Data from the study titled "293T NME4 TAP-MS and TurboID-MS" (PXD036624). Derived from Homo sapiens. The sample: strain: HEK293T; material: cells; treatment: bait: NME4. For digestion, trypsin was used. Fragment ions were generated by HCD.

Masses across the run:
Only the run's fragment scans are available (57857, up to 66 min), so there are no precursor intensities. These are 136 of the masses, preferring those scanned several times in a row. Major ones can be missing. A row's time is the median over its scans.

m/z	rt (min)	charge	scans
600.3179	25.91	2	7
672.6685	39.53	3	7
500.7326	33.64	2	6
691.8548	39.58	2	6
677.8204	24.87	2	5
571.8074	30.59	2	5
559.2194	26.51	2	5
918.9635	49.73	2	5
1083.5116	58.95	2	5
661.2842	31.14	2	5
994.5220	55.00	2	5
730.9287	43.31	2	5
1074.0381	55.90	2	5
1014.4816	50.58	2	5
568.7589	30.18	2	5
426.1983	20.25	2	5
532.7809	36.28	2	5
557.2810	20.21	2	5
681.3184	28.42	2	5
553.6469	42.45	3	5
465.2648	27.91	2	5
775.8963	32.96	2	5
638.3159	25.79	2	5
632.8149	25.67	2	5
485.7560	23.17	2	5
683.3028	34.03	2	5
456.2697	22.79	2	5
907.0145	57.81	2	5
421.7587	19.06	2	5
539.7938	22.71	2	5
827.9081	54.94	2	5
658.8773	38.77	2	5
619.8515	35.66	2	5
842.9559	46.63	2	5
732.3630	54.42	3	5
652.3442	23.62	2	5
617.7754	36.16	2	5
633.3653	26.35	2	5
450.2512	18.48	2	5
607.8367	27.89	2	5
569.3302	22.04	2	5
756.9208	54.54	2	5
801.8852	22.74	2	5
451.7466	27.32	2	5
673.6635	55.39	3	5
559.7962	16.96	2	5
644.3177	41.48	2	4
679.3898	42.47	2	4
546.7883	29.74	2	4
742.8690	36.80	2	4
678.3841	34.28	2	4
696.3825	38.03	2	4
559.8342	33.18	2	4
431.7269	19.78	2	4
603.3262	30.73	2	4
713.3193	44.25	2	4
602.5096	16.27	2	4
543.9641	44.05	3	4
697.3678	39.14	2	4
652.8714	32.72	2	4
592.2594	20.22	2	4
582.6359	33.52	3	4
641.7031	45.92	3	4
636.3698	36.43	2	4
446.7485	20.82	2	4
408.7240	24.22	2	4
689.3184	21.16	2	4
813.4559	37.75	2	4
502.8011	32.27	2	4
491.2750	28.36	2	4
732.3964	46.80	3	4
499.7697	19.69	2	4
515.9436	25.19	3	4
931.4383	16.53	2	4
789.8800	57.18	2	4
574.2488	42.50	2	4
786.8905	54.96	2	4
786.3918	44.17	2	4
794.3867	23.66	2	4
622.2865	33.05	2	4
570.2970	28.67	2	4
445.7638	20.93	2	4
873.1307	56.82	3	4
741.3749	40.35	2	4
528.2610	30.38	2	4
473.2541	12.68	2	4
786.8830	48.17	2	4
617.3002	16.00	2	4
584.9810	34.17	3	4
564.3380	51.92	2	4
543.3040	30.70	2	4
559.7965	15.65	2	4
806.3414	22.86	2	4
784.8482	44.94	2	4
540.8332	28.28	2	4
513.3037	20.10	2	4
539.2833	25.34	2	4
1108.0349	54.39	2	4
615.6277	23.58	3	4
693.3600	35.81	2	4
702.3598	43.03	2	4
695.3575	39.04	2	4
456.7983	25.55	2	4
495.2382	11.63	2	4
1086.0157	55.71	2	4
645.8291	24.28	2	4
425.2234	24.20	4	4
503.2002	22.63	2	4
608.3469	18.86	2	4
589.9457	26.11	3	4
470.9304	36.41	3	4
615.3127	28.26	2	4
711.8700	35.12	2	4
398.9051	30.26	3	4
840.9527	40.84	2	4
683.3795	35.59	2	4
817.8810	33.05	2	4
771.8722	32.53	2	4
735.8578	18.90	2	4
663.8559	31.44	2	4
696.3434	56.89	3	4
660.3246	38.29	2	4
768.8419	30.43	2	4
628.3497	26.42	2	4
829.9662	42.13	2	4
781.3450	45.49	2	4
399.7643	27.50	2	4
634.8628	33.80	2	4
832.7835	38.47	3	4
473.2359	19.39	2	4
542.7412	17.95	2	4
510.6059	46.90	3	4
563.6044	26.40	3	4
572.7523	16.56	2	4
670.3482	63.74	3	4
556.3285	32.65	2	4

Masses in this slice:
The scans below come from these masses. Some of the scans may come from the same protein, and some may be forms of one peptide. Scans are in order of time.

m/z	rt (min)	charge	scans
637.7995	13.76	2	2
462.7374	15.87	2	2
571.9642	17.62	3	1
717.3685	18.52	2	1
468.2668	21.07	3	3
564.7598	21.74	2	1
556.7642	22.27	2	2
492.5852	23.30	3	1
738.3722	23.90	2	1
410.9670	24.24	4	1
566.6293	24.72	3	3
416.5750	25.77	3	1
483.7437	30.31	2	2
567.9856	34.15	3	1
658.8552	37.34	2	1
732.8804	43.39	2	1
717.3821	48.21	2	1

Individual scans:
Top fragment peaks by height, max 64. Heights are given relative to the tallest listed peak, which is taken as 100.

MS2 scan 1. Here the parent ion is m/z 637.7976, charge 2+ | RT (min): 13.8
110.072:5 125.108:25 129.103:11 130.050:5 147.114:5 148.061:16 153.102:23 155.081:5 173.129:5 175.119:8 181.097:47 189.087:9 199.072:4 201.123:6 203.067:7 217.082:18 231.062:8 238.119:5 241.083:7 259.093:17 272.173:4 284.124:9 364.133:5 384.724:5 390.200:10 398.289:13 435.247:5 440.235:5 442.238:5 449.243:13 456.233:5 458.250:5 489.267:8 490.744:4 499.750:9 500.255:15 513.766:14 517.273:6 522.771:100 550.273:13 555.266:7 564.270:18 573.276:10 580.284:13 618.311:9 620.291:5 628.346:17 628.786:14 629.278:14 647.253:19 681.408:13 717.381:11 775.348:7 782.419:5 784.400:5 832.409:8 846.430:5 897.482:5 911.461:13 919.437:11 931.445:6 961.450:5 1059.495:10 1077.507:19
Assignment: DDIRKPGESEE
Est. probability: 99%
Ions assigned:
130.050: y1-H2O
148.061: y1
155.081: int PG
189.087: int ES-CO
199.072: int ES-H2O
203.067: a2
217.082: int ES
231.062: b2
259.093: y2-H2O
284.124: int PGE
364.133: y3
398.289: int IRK
456.233: b8^2
490.744: b9-H2O^2
499.750: b9^2
513.766: y9-H2O^2
522.771: y9^2
555.266: b10-H2O^2
564.270: b10^2
580.284: y10^2
628.346: b5
628.786: p-H2O^2
629.278: p-NH3^2
647.253: y6
775.348: y7
782.419: b7
911.461: b8
931.445: y8

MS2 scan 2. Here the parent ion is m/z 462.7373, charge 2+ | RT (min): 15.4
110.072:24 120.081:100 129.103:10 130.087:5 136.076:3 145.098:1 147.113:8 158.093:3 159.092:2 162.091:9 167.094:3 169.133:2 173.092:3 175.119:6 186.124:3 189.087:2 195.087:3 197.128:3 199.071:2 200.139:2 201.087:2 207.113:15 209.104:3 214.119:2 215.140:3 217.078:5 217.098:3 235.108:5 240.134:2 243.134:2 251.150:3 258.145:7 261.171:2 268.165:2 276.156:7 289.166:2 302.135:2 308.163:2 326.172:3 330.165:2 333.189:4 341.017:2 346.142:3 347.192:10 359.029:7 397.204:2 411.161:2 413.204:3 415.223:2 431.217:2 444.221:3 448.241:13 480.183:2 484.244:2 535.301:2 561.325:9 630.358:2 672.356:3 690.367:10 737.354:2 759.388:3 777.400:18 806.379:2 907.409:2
Assignment: FSELTAEK
Est. probability: 99%
Ions assigned:
120.081: Imm-F
129.103: y1-H2O
130.087: y1-NH3
145.098: int TA-CO
147.113: y1
173.092: int TA
197.128: int LT-H2O
201.087: int AE
207.113: a2
215.140: int LT
217.098: b2-H2O
235.108: b2
243.134: int EL
258.145: y2-H2O
276.156: y2
302.135: int TAE
330.165: y3-NH3
346.142: b3-H2O
347.192: y3
415.223: int ELTA
431.217: y4-NH3
448.241: y4
561.325: y5
672.356: y6-H2O
690.367: y6
759.388: y7-H2O
777.400: y7

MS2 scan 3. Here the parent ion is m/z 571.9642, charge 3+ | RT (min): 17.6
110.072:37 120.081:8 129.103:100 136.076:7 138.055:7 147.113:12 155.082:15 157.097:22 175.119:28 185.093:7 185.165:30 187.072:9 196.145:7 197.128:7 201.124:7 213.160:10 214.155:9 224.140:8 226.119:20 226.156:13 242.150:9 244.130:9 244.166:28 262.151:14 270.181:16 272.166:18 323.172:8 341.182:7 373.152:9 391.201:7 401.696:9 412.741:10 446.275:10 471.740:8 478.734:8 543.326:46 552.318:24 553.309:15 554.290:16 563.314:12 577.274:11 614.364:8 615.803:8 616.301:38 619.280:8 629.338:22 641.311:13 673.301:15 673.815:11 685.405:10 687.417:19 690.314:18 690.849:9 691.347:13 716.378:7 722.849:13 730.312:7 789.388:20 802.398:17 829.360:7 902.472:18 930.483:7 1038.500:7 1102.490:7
Assignment: GVIVDKDFSHPQM[+15.9949]PK
Est. probability: 90%
Ions assigned:
110.072: Imm-H
120.081: Imm-F
129.103: a2
147.113: y1
157.097: b2
226.156: y2-H2O
244.166: y2
270.181: b3
373.152: int PQM[+15.9949]
391.201: y3
552.318: y5-CH4SO
615.803: y10^2
690.849: y12-CH4SO^2
691.347: y12-CH4SO^2 13C
722.849: y12^2
1038.500: y9-CH4SO
1102.490: y9

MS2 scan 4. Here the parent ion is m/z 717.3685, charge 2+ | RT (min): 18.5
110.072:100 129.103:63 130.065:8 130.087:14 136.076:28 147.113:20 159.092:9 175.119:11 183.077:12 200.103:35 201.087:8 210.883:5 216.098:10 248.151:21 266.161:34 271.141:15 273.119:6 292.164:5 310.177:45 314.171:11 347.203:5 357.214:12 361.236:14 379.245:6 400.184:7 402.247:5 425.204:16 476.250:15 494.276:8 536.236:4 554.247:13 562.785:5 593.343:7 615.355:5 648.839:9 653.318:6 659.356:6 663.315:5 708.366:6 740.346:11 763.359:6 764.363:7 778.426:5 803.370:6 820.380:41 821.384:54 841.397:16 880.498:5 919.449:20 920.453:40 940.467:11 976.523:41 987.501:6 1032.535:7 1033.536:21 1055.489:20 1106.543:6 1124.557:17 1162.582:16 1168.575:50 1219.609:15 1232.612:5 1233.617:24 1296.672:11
Assignment: HKLDVTSVEDYK
Est. probability: 99%
Ions assigned:
110.072: Imm-H
129.103: y1-H2O
130.087: y1-NH3
136.076: Imm-Y
147.113: y1
248.151: b2-H2O
266.161: b2
310.177: y2
357.214: int KLD
361.236: b3-H2O
379.245: b3
425.204: y3
494.276: b4
536.236: y4-H2O
554.247: y4
562.785: b10^2
593.343: b5
648.839: y11^2
653.318: y5
708.366: p-H2O^2
740.346: y6
841.397: y7
880.498: b8
940.467: y8
1055.489: y9
1106.543: b10-H2O
1124.557: b10
1168.575: y10
1296.672: y11

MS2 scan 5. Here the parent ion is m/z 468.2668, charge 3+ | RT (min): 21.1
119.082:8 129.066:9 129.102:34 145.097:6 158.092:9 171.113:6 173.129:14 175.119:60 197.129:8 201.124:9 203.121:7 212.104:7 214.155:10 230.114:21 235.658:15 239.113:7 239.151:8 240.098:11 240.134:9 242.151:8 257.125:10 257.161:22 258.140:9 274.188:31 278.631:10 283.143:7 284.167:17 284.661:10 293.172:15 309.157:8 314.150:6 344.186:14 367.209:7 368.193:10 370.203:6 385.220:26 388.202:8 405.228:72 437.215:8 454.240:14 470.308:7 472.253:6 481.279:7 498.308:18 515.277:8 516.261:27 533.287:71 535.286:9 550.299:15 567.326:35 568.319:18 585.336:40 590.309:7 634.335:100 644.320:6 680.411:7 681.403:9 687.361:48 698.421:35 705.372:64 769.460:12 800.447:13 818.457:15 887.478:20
Assignment: KQQISLATQMVR
Est. probability: 99%
Ions assigned:
158.092: y1-NH3
173.129: int IS-CO
175.119: y1
201.124: int IS
203.121: y3^2
212.104: int TQ-H2O
214.155: int QI-CO
230.114: int TQ
239.151: b2-H2O
240.134: b2-NH3
242.151: int QI
257.125: int QQ
257.161: b2
274.188: y2
284.167: b5-H2O^2
284.661: b5-NH3^2
293.172: b5^2
309.157: y5-NH3^2
344.186: y6-H2O^2
367.209: b3-H2O
368.193: b3-NH3
385.220: b3
388.202: y3-NH3
405.228: y3
470.308: a4
481.279: b4-NH3
498.308: b4
515.277: y4-H2O
516.261: y4-NH3
533.287: y4
567.326: b5-H2O
585.336: b5
634.335: y5
680.411: b6-H2O
687.361: y6-H2O
698.421: b6
705.372: y6
769.460: b7
800.447: y7-H2O
818.457: y7
887.478: y8-H2O

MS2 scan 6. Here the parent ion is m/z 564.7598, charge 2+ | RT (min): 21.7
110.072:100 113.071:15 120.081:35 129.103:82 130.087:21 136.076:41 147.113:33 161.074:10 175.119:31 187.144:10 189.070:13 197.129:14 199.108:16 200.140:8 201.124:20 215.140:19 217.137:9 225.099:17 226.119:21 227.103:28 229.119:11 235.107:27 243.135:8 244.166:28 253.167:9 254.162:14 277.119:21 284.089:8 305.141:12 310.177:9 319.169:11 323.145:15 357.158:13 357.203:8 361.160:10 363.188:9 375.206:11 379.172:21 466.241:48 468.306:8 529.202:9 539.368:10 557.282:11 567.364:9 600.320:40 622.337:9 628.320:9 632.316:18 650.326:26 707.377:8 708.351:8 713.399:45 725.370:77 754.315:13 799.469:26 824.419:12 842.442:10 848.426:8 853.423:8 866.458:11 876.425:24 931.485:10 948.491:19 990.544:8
Assignment: [+42.0106]-DFSHPQMPK
Est. probability: 70%
Alternative assignments: anything else (prob. 30%)
Ions assigned:
110.072: Imm-H
120.081: Imm-F
129.103: y1-H2O
130.087: y1-NH3
147.113: y1
244.166: y2
277.119: a2
357.158: int PQM
375.206: y3
529.202: b4
600.320: y5
754.315: b6
824.419: y7

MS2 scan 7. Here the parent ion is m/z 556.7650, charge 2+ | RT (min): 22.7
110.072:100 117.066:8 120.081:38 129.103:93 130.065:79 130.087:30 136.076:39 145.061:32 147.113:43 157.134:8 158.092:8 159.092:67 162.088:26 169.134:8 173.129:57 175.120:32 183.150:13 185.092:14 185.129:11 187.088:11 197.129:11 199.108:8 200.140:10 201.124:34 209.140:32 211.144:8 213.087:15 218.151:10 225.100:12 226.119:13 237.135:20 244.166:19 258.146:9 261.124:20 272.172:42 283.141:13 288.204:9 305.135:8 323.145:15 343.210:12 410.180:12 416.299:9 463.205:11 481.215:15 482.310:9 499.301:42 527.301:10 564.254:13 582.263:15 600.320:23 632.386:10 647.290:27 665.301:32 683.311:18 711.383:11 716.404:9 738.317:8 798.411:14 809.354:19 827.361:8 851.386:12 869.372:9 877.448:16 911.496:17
Assignment: unidentified

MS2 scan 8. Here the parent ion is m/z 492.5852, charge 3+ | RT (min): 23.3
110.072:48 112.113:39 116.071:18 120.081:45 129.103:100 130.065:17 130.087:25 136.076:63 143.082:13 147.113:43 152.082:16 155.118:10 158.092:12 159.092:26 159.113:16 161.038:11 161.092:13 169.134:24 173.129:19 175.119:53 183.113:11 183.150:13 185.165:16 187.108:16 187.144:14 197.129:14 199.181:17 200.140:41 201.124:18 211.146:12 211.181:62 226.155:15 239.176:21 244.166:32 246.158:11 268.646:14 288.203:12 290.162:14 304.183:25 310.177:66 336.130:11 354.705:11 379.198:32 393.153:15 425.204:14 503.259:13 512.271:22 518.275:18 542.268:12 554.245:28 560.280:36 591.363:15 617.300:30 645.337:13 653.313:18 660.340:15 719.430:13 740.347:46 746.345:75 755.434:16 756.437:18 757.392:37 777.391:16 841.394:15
Compared with scan 4, this peptide measures about 42.01 Da heavier. Recurring here: that scan's y1, y2, y3, y4, y5, y6 and y7.
Assignment: [+42.0106]-HKLDVTSVEDYK
Est. probability: 85%
Alternative assignments: anything else (prob. 15%)
Ions assigned:
110.072: Imm-H
129.103: y1-H2O
130.087: y1-NH3
136.076: Imm-Y
147.113: y1
152.082: a1
268.646: b4^2
290.162: b2-H2O
310.177: y2
425.204: y3
518.275: b4-H2O
554.245: y4
653.313: y5
740.347: y6
841.394: y7

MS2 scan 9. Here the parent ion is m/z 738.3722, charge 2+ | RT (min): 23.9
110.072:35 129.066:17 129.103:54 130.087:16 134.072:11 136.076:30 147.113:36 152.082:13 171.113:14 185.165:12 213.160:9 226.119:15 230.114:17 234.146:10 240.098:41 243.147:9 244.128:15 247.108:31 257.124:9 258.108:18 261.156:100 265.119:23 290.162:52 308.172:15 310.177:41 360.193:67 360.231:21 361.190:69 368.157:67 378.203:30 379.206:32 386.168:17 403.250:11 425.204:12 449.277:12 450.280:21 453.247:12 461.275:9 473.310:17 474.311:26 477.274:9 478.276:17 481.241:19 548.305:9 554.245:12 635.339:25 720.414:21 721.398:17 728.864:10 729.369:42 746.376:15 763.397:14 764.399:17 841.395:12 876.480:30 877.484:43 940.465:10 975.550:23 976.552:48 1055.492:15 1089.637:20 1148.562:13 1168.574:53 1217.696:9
The same neutral mass as scan 8, at another charge. Shared peaks include scan 8's y1, y2, y3, y4 and y7.
Assignment: [+42.0106]-HKLDVTSVEDYK
Est. probability: 85%
Alternative assignments: anything else (prob. 15%)
Ions assigned:
110.072: Imm-H
129.103: y1-H2O
130.087: y1-NH3
136.076: Imm-Y
147.113: y1
152.082: a1
290.162: b2-H2O
308.172: b2
310.177: y2
360.193: b6-NH3^2
403.250: b3-H2O
425.204: y3
554.245: y4
729.369: p-H2O^2
841.395: y7
940.465: y8
1055.492: y9
1148.562: b10-H2O
1168.574: y10

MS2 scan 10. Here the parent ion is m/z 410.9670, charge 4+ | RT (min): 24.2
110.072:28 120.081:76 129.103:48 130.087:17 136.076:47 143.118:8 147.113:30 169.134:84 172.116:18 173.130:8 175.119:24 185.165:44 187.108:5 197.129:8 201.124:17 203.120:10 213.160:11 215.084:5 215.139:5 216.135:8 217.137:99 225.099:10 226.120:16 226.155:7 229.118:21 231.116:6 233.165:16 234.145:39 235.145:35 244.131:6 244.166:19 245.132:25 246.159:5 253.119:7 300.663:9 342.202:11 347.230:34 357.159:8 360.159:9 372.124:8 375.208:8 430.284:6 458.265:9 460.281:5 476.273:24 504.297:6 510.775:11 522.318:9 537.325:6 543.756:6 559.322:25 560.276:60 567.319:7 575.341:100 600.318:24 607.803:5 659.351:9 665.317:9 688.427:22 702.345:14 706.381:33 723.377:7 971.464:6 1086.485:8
Assignment: VIVDKDFSHPQMPK
Est. probability: 99%
Ions assigned:
110.072: Imm-H
120.081: Imm-F
129.103: y1-H2O
130.087: y1-NH3
147.113: y1
185.165: a2
213.160: b2
226.155: y2-H2O
244.166: y2
300.663: y5^2
357.159: int PQM
375.208: y3
543.756: y9^2
600.318: y5
607.803: y10^2
665.317: y11^2

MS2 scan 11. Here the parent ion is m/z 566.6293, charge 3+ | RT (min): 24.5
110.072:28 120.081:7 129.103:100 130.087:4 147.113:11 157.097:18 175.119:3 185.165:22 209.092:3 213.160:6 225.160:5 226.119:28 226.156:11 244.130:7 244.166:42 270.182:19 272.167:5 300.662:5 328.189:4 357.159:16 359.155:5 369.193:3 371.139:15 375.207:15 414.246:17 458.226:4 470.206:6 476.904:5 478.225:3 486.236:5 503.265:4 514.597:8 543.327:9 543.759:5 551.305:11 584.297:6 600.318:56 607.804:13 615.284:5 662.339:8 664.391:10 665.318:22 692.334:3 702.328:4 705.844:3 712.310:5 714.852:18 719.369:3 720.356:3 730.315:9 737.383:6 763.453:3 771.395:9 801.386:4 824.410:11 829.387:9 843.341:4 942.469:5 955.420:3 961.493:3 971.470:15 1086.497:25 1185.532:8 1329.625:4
Relative to scan 3, this peptide measures about 16.00 Da lighter. The peaks in common include that scan's b2, b3, y1 and y2. Moved by the same mass, divided by the ion's charge: that scan's y3 to 375.207, y9 to 1086.497, y10^2 to 607.804, y12^2 to 714.852.
Assignment: GVIVDKDFSHPQMPK
Est. probability: 99%
Ions assigned:
110.072: Imm-H
120.081: Imm-F
129.103: a2
130.087: y1-NH3
147.113: y1
157.097: b2
185.165: int VI-CO
213.160: int VI
226.119: int PQ
226.156: y2-H2O
244.130: int DK
244.166: y2
270.182: b3
300.662: y5^2
328.189: int IVD
357.159: int PQM
359.155: int DKD
369.193: y6^2
375.207: y3
458.226: int VDKD
476.904: y12^3
503.265: y4
514.597: y13^3
543.759: y9^2
600.318: y5
607.804: y10^2
662.339: b12^2
665.318: y11^2
705.844: y12-H2O^2
714.852: y12^2
720.356: y6-NH3
737.383: y6
771.395: y13^2
824.410: y7
961.493: b9
971.470: y8
1086.497: y9
1329.625: y11

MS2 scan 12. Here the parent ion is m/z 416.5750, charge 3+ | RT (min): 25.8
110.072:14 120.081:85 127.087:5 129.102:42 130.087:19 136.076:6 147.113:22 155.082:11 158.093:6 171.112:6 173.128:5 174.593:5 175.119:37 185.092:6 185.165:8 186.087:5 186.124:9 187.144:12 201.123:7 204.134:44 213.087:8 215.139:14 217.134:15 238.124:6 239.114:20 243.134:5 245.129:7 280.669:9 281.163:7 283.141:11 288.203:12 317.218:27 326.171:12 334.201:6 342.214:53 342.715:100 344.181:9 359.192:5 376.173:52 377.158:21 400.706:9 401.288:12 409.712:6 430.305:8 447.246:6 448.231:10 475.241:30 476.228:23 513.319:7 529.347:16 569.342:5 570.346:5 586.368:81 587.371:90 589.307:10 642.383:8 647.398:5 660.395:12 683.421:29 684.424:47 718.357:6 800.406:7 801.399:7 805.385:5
Assignment: no peptide assigned

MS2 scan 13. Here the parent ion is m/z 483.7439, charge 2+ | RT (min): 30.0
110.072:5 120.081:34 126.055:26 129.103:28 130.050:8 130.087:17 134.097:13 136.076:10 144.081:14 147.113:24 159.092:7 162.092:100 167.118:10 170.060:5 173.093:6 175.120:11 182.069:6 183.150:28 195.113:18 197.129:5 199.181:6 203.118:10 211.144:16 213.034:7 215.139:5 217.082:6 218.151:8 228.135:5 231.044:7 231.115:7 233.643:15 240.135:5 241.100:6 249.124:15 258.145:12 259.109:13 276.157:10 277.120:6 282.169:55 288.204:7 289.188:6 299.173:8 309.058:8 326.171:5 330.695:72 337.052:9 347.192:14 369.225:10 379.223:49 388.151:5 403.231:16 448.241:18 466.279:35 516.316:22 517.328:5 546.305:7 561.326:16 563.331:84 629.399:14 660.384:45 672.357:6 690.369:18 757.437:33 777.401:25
Relative to scan 2, this peptide measures about 42.01 Da heavier. The peaks in common include scan 2's y1, y2, y3, y4, y5, y6 and y7. Moved by the same mass: scan 2's b2 to 277.120.
Assignment: [+42.0106]-FSELTAEK
Est. probability: 85%
Alternative assignments: anything else (prob. 15%)
Ions assigned:
120.081: Imm-F
129.103: y1-H2O
130.087: y1-NH3
147.113: y1
162.092: a1
249.124: a2
258.145: y2-H2O
259.109: b2-H2O
276.157: y2
277.120: b2
347.192: y3
388.151: b3-H2O
448.241: y4
561.326: y5
672.357: y6-H2O
690.369: y6
777.401: y7

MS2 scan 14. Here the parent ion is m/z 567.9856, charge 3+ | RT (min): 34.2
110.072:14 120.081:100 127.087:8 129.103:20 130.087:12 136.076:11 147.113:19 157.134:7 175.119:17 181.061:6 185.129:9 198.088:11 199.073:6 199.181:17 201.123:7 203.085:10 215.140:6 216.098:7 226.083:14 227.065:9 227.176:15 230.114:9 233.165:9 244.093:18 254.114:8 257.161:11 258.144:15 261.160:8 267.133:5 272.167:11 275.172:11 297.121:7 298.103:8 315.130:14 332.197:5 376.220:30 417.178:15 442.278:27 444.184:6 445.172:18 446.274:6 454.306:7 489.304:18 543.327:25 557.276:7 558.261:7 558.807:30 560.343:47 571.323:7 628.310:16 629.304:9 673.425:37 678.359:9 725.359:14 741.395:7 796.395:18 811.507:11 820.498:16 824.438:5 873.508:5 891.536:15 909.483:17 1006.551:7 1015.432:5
Assignment: EANHLLLQNNLPAVR
Est. probability: 40%
Alternative assignments: HTYLANGQTKVLTQK (prob. 25%); anything else (prob. 35%)
The evidence is split between these peptides.
Ions assigned for the first candidate:
110.072: Imm-H
175.119: y1
257.161: y2-NH3
297.121: b3-H2O
298.103: b3-NH3
315.130: b3
442.278: y4
678.359: b6

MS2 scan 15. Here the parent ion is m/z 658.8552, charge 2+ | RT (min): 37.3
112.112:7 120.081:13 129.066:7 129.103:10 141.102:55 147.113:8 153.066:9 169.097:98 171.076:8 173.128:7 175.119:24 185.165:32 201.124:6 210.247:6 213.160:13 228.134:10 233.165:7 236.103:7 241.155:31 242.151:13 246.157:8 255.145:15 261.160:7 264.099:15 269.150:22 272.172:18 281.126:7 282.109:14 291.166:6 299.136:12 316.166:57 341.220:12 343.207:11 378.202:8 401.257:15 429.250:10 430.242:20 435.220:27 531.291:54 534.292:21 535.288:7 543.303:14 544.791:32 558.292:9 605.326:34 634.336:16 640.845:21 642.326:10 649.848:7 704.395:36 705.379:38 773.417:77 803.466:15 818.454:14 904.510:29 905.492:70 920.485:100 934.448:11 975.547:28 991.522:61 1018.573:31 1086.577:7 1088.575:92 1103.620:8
Against scan 5, the neutral mass is about 86.08 Da lighter. The peaks in common include scan 5's y1, y5, y6 and y7. Shifted by that mass: that scan's b2 to 171.076 (b1 here), b3 to 299.136 (b2 here).
Assignment: [+42.0106]-QQISLATQMVR
Est. probability: 80%
Alternative assignments: anything else (prob. 20%)
Ions assigned:
171.076: b1
175.119: y1
281.126: b2-H2O
282.109: b2-NH3
299.136: b2
634.336: y5
649.848: p-H2O^2
705.379: y6
818.454: y7
905.492: y8
1018.573: y9

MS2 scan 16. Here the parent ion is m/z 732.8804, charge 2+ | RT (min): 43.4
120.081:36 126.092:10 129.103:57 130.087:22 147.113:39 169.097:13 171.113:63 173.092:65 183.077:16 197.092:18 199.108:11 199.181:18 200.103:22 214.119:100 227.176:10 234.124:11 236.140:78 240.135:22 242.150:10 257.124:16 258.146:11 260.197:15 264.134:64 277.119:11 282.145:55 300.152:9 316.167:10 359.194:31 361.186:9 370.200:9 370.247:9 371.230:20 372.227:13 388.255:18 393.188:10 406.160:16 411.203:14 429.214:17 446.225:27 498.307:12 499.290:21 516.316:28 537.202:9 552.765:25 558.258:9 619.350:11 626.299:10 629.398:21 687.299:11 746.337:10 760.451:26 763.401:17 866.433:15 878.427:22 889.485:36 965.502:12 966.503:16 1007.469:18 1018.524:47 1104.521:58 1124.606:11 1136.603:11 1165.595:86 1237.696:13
Assignment: [+42.0106]-EKFEEMIQQIK
Est. probability: 85%
Alternative assignments: anything else (prob. 15%)
Ions assigned:
120.081: Imm-F
129.103: y1-H2O
130.087: y1-NH3
147.113: y1
260.197: y2
282.145: b2-H2O
300.152: b2
370.247: y3-H2O
371.230: y3-NH3
388.255: y3
406.160: int FEE
429.214: b3-H2O
498.307: y4-H2O
499.290: y4-NH3
516.316: y4
537.202: int FEEM
558.258: b4-H2O
629.398: y5
687.299: b5-H2O
889.485: y7
1018.524: y8
1165.595: y9

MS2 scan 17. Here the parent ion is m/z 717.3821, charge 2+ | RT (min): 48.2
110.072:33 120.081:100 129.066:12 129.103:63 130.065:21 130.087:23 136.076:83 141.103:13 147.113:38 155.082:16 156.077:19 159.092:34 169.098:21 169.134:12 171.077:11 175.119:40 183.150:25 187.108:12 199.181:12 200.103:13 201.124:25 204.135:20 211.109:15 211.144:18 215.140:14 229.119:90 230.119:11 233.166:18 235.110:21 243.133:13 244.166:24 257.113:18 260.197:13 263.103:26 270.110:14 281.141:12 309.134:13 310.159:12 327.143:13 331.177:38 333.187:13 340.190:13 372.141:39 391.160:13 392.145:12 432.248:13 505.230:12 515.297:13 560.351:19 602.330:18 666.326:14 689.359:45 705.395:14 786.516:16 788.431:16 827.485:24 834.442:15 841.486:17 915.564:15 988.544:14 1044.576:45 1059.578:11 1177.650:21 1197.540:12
Assignment: [+42.0106]-DVDFELIKVEGK
Est. probability: 75%
Alternative assignments: anything else (prob. 25%)
Ions assigned:
120.081: Imm-F
129.103: y1-H2O
130.087: y1-NH3
147.113: y1
187.108: y2-NH3
204.135: y2
229.119: a2
257.113: b2
372.141: b3
392.145: int DFE
432.248: y4
505.230: int DFEL
560.351: y5
786.516: y7
915.564: y8
1177.650: y10

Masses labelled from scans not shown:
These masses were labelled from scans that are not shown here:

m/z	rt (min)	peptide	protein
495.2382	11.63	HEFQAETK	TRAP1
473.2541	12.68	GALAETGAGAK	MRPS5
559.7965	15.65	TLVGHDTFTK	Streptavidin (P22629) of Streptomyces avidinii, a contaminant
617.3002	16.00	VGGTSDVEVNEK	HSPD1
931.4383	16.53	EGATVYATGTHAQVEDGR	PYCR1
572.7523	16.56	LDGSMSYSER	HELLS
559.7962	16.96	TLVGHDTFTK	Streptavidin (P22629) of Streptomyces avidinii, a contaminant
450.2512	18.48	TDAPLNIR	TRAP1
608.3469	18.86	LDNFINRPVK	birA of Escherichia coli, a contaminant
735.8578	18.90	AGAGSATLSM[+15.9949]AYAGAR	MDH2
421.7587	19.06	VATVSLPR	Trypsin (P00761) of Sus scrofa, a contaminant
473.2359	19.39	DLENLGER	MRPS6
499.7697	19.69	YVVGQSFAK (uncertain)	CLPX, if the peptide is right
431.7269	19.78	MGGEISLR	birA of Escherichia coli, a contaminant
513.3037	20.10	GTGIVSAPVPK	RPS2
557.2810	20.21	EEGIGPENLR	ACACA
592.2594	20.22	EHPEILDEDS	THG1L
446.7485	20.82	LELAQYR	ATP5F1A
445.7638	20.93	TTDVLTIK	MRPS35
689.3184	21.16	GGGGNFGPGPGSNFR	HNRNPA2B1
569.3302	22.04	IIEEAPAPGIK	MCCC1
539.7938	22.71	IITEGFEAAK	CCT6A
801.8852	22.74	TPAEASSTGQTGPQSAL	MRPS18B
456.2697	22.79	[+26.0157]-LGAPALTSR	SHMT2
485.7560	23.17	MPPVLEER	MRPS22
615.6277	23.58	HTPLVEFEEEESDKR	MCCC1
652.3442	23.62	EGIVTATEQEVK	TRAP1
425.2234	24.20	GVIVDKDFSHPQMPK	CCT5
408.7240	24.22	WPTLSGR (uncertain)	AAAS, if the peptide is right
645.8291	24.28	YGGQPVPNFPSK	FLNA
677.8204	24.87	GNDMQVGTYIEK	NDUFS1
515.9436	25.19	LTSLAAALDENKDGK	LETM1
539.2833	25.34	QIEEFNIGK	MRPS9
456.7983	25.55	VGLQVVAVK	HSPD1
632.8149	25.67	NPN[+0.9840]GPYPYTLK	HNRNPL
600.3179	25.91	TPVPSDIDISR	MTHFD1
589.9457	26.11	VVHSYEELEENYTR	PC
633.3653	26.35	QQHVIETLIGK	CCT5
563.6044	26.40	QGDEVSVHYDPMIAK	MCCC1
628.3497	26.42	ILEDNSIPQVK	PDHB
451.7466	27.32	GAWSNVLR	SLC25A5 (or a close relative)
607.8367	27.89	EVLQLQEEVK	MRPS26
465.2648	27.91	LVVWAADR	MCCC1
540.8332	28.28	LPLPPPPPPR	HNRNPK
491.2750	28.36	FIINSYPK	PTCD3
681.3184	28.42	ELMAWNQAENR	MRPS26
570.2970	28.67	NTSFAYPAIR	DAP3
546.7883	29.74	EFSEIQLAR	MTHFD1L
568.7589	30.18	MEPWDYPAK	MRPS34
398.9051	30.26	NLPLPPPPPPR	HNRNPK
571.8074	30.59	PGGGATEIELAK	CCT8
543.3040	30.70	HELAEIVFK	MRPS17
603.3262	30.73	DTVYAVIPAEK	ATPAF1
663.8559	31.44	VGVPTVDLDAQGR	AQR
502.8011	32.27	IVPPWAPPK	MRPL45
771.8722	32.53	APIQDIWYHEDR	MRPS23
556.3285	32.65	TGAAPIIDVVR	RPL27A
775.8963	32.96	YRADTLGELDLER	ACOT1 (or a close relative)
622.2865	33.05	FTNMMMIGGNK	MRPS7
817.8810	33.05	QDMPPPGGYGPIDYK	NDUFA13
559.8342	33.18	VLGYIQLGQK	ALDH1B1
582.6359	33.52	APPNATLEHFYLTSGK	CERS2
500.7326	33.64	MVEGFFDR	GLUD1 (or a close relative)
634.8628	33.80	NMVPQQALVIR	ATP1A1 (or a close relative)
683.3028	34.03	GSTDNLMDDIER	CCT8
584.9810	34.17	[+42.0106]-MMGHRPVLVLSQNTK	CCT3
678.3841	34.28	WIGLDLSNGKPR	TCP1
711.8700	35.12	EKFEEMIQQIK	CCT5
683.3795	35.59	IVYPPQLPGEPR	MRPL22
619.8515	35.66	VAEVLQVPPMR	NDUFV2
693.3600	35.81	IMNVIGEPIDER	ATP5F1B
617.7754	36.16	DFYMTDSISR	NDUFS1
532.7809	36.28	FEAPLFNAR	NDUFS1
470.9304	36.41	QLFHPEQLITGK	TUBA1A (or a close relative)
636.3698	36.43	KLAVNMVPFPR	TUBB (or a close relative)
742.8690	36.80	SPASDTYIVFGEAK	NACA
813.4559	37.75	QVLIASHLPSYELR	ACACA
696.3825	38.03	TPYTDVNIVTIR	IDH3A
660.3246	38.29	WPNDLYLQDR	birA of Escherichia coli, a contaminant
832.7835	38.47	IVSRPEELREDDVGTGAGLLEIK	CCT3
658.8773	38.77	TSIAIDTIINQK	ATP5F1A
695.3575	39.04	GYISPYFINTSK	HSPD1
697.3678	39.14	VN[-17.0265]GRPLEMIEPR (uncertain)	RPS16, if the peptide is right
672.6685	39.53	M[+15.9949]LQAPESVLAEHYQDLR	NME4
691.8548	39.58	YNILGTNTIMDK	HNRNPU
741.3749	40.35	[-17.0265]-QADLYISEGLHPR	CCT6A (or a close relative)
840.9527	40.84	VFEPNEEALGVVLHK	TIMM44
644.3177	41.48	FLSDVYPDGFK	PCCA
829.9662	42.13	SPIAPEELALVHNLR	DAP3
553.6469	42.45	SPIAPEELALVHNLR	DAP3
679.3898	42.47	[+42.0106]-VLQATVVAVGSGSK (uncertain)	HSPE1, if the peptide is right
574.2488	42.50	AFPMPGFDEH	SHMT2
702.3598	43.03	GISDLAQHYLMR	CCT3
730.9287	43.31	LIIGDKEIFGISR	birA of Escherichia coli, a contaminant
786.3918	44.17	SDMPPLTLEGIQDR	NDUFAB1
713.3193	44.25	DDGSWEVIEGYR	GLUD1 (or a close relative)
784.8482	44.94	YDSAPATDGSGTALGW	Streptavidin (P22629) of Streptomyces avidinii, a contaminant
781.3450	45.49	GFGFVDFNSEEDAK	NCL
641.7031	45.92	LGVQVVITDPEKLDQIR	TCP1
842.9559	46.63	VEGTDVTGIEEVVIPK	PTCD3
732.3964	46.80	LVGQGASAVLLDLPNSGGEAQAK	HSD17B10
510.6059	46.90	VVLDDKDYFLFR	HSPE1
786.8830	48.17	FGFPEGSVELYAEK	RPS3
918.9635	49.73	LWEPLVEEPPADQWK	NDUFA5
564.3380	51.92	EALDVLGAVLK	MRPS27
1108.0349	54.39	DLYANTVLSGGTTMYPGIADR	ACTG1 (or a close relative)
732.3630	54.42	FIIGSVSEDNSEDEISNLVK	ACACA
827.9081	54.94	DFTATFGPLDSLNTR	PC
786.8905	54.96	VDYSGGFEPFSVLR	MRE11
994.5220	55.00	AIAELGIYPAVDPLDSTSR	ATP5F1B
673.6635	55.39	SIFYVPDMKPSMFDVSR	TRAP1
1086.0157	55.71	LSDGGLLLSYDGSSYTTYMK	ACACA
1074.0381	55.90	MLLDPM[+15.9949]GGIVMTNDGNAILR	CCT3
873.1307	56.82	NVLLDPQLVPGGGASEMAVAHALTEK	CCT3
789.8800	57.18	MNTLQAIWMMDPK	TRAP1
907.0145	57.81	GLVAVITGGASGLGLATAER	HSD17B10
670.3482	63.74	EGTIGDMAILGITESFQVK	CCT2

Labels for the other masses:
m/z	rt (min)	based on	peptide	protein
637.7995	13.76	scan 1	DDIRKPGESEE	CCT5
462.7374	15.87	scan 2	FSELTAEK	CCT5
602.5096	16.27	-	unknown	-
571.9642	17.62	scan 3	GVIVDKDFSHPQM[+15.9949]PK	CCT5
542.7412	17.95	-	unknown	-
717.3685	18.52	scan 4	HKLDVTSVEDYK	CCT5
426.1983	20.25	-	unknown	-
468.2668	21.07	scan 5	KQQISLATQMVR	CCT5
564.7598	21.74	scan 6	[+42.0106]-DFSHPQMPK (uncertain)	CCT5, if the peptide is right
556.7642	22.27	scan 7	unknown	-
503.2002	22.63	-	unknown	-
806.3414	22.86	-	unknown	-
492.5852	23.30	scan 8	[+42.0106]-HKLDVTSVEDYK	CCT5
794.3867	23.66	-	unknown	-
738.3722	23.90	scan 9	[+42.0106]-HKLDVTSVEDYK	CCT5
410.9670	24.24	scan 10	VIVDKDFSHPQMPK	CCT5
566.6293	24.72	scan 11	GVIVDKDFSHPQMPK	CCT5
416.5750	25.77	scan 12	unknown	-
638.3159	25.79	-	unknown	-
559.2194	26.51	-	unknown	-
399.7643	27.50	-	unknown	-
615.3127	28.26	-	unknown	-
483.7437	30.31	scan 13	[+42.0106]-FSELTAEK	CCT5
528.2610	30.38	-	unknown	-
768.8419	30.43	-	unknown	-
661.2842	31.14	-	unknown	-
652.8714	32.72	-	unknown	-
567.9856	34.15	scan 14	EANHLLLQNNLPAVR (only a guess)	CCT5, if the peptide is right
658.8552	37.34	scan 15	[+42.0106]-QQISLATQMVR (uncertain)	CCT5, if the peptide is right
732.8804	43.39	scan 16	[+42.0106]-EKFEEMIQQIK	CCT5
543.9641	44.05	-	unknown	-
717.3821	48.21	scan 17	[+42.0106]-DVDFELIKVEGK (uncertain)	CCT5, if the peptide is right
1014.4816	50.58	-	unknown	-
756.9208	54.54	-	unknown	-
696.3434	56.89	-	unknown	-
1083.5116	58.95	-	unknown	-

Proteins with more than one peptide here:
- Scans 1, 2, 3, 4, 5, 8, 9, 10, 11, 13 and 16: 7 peptides of T-complex protein 1 subunit epsilon (CCT5, P48643). These scans cover residues 227-241, 264-275, 283-293, 345-352, 514-525 and 531-541 of its 541 residues. Scans 6, 14, 15 and 17 may belong here too.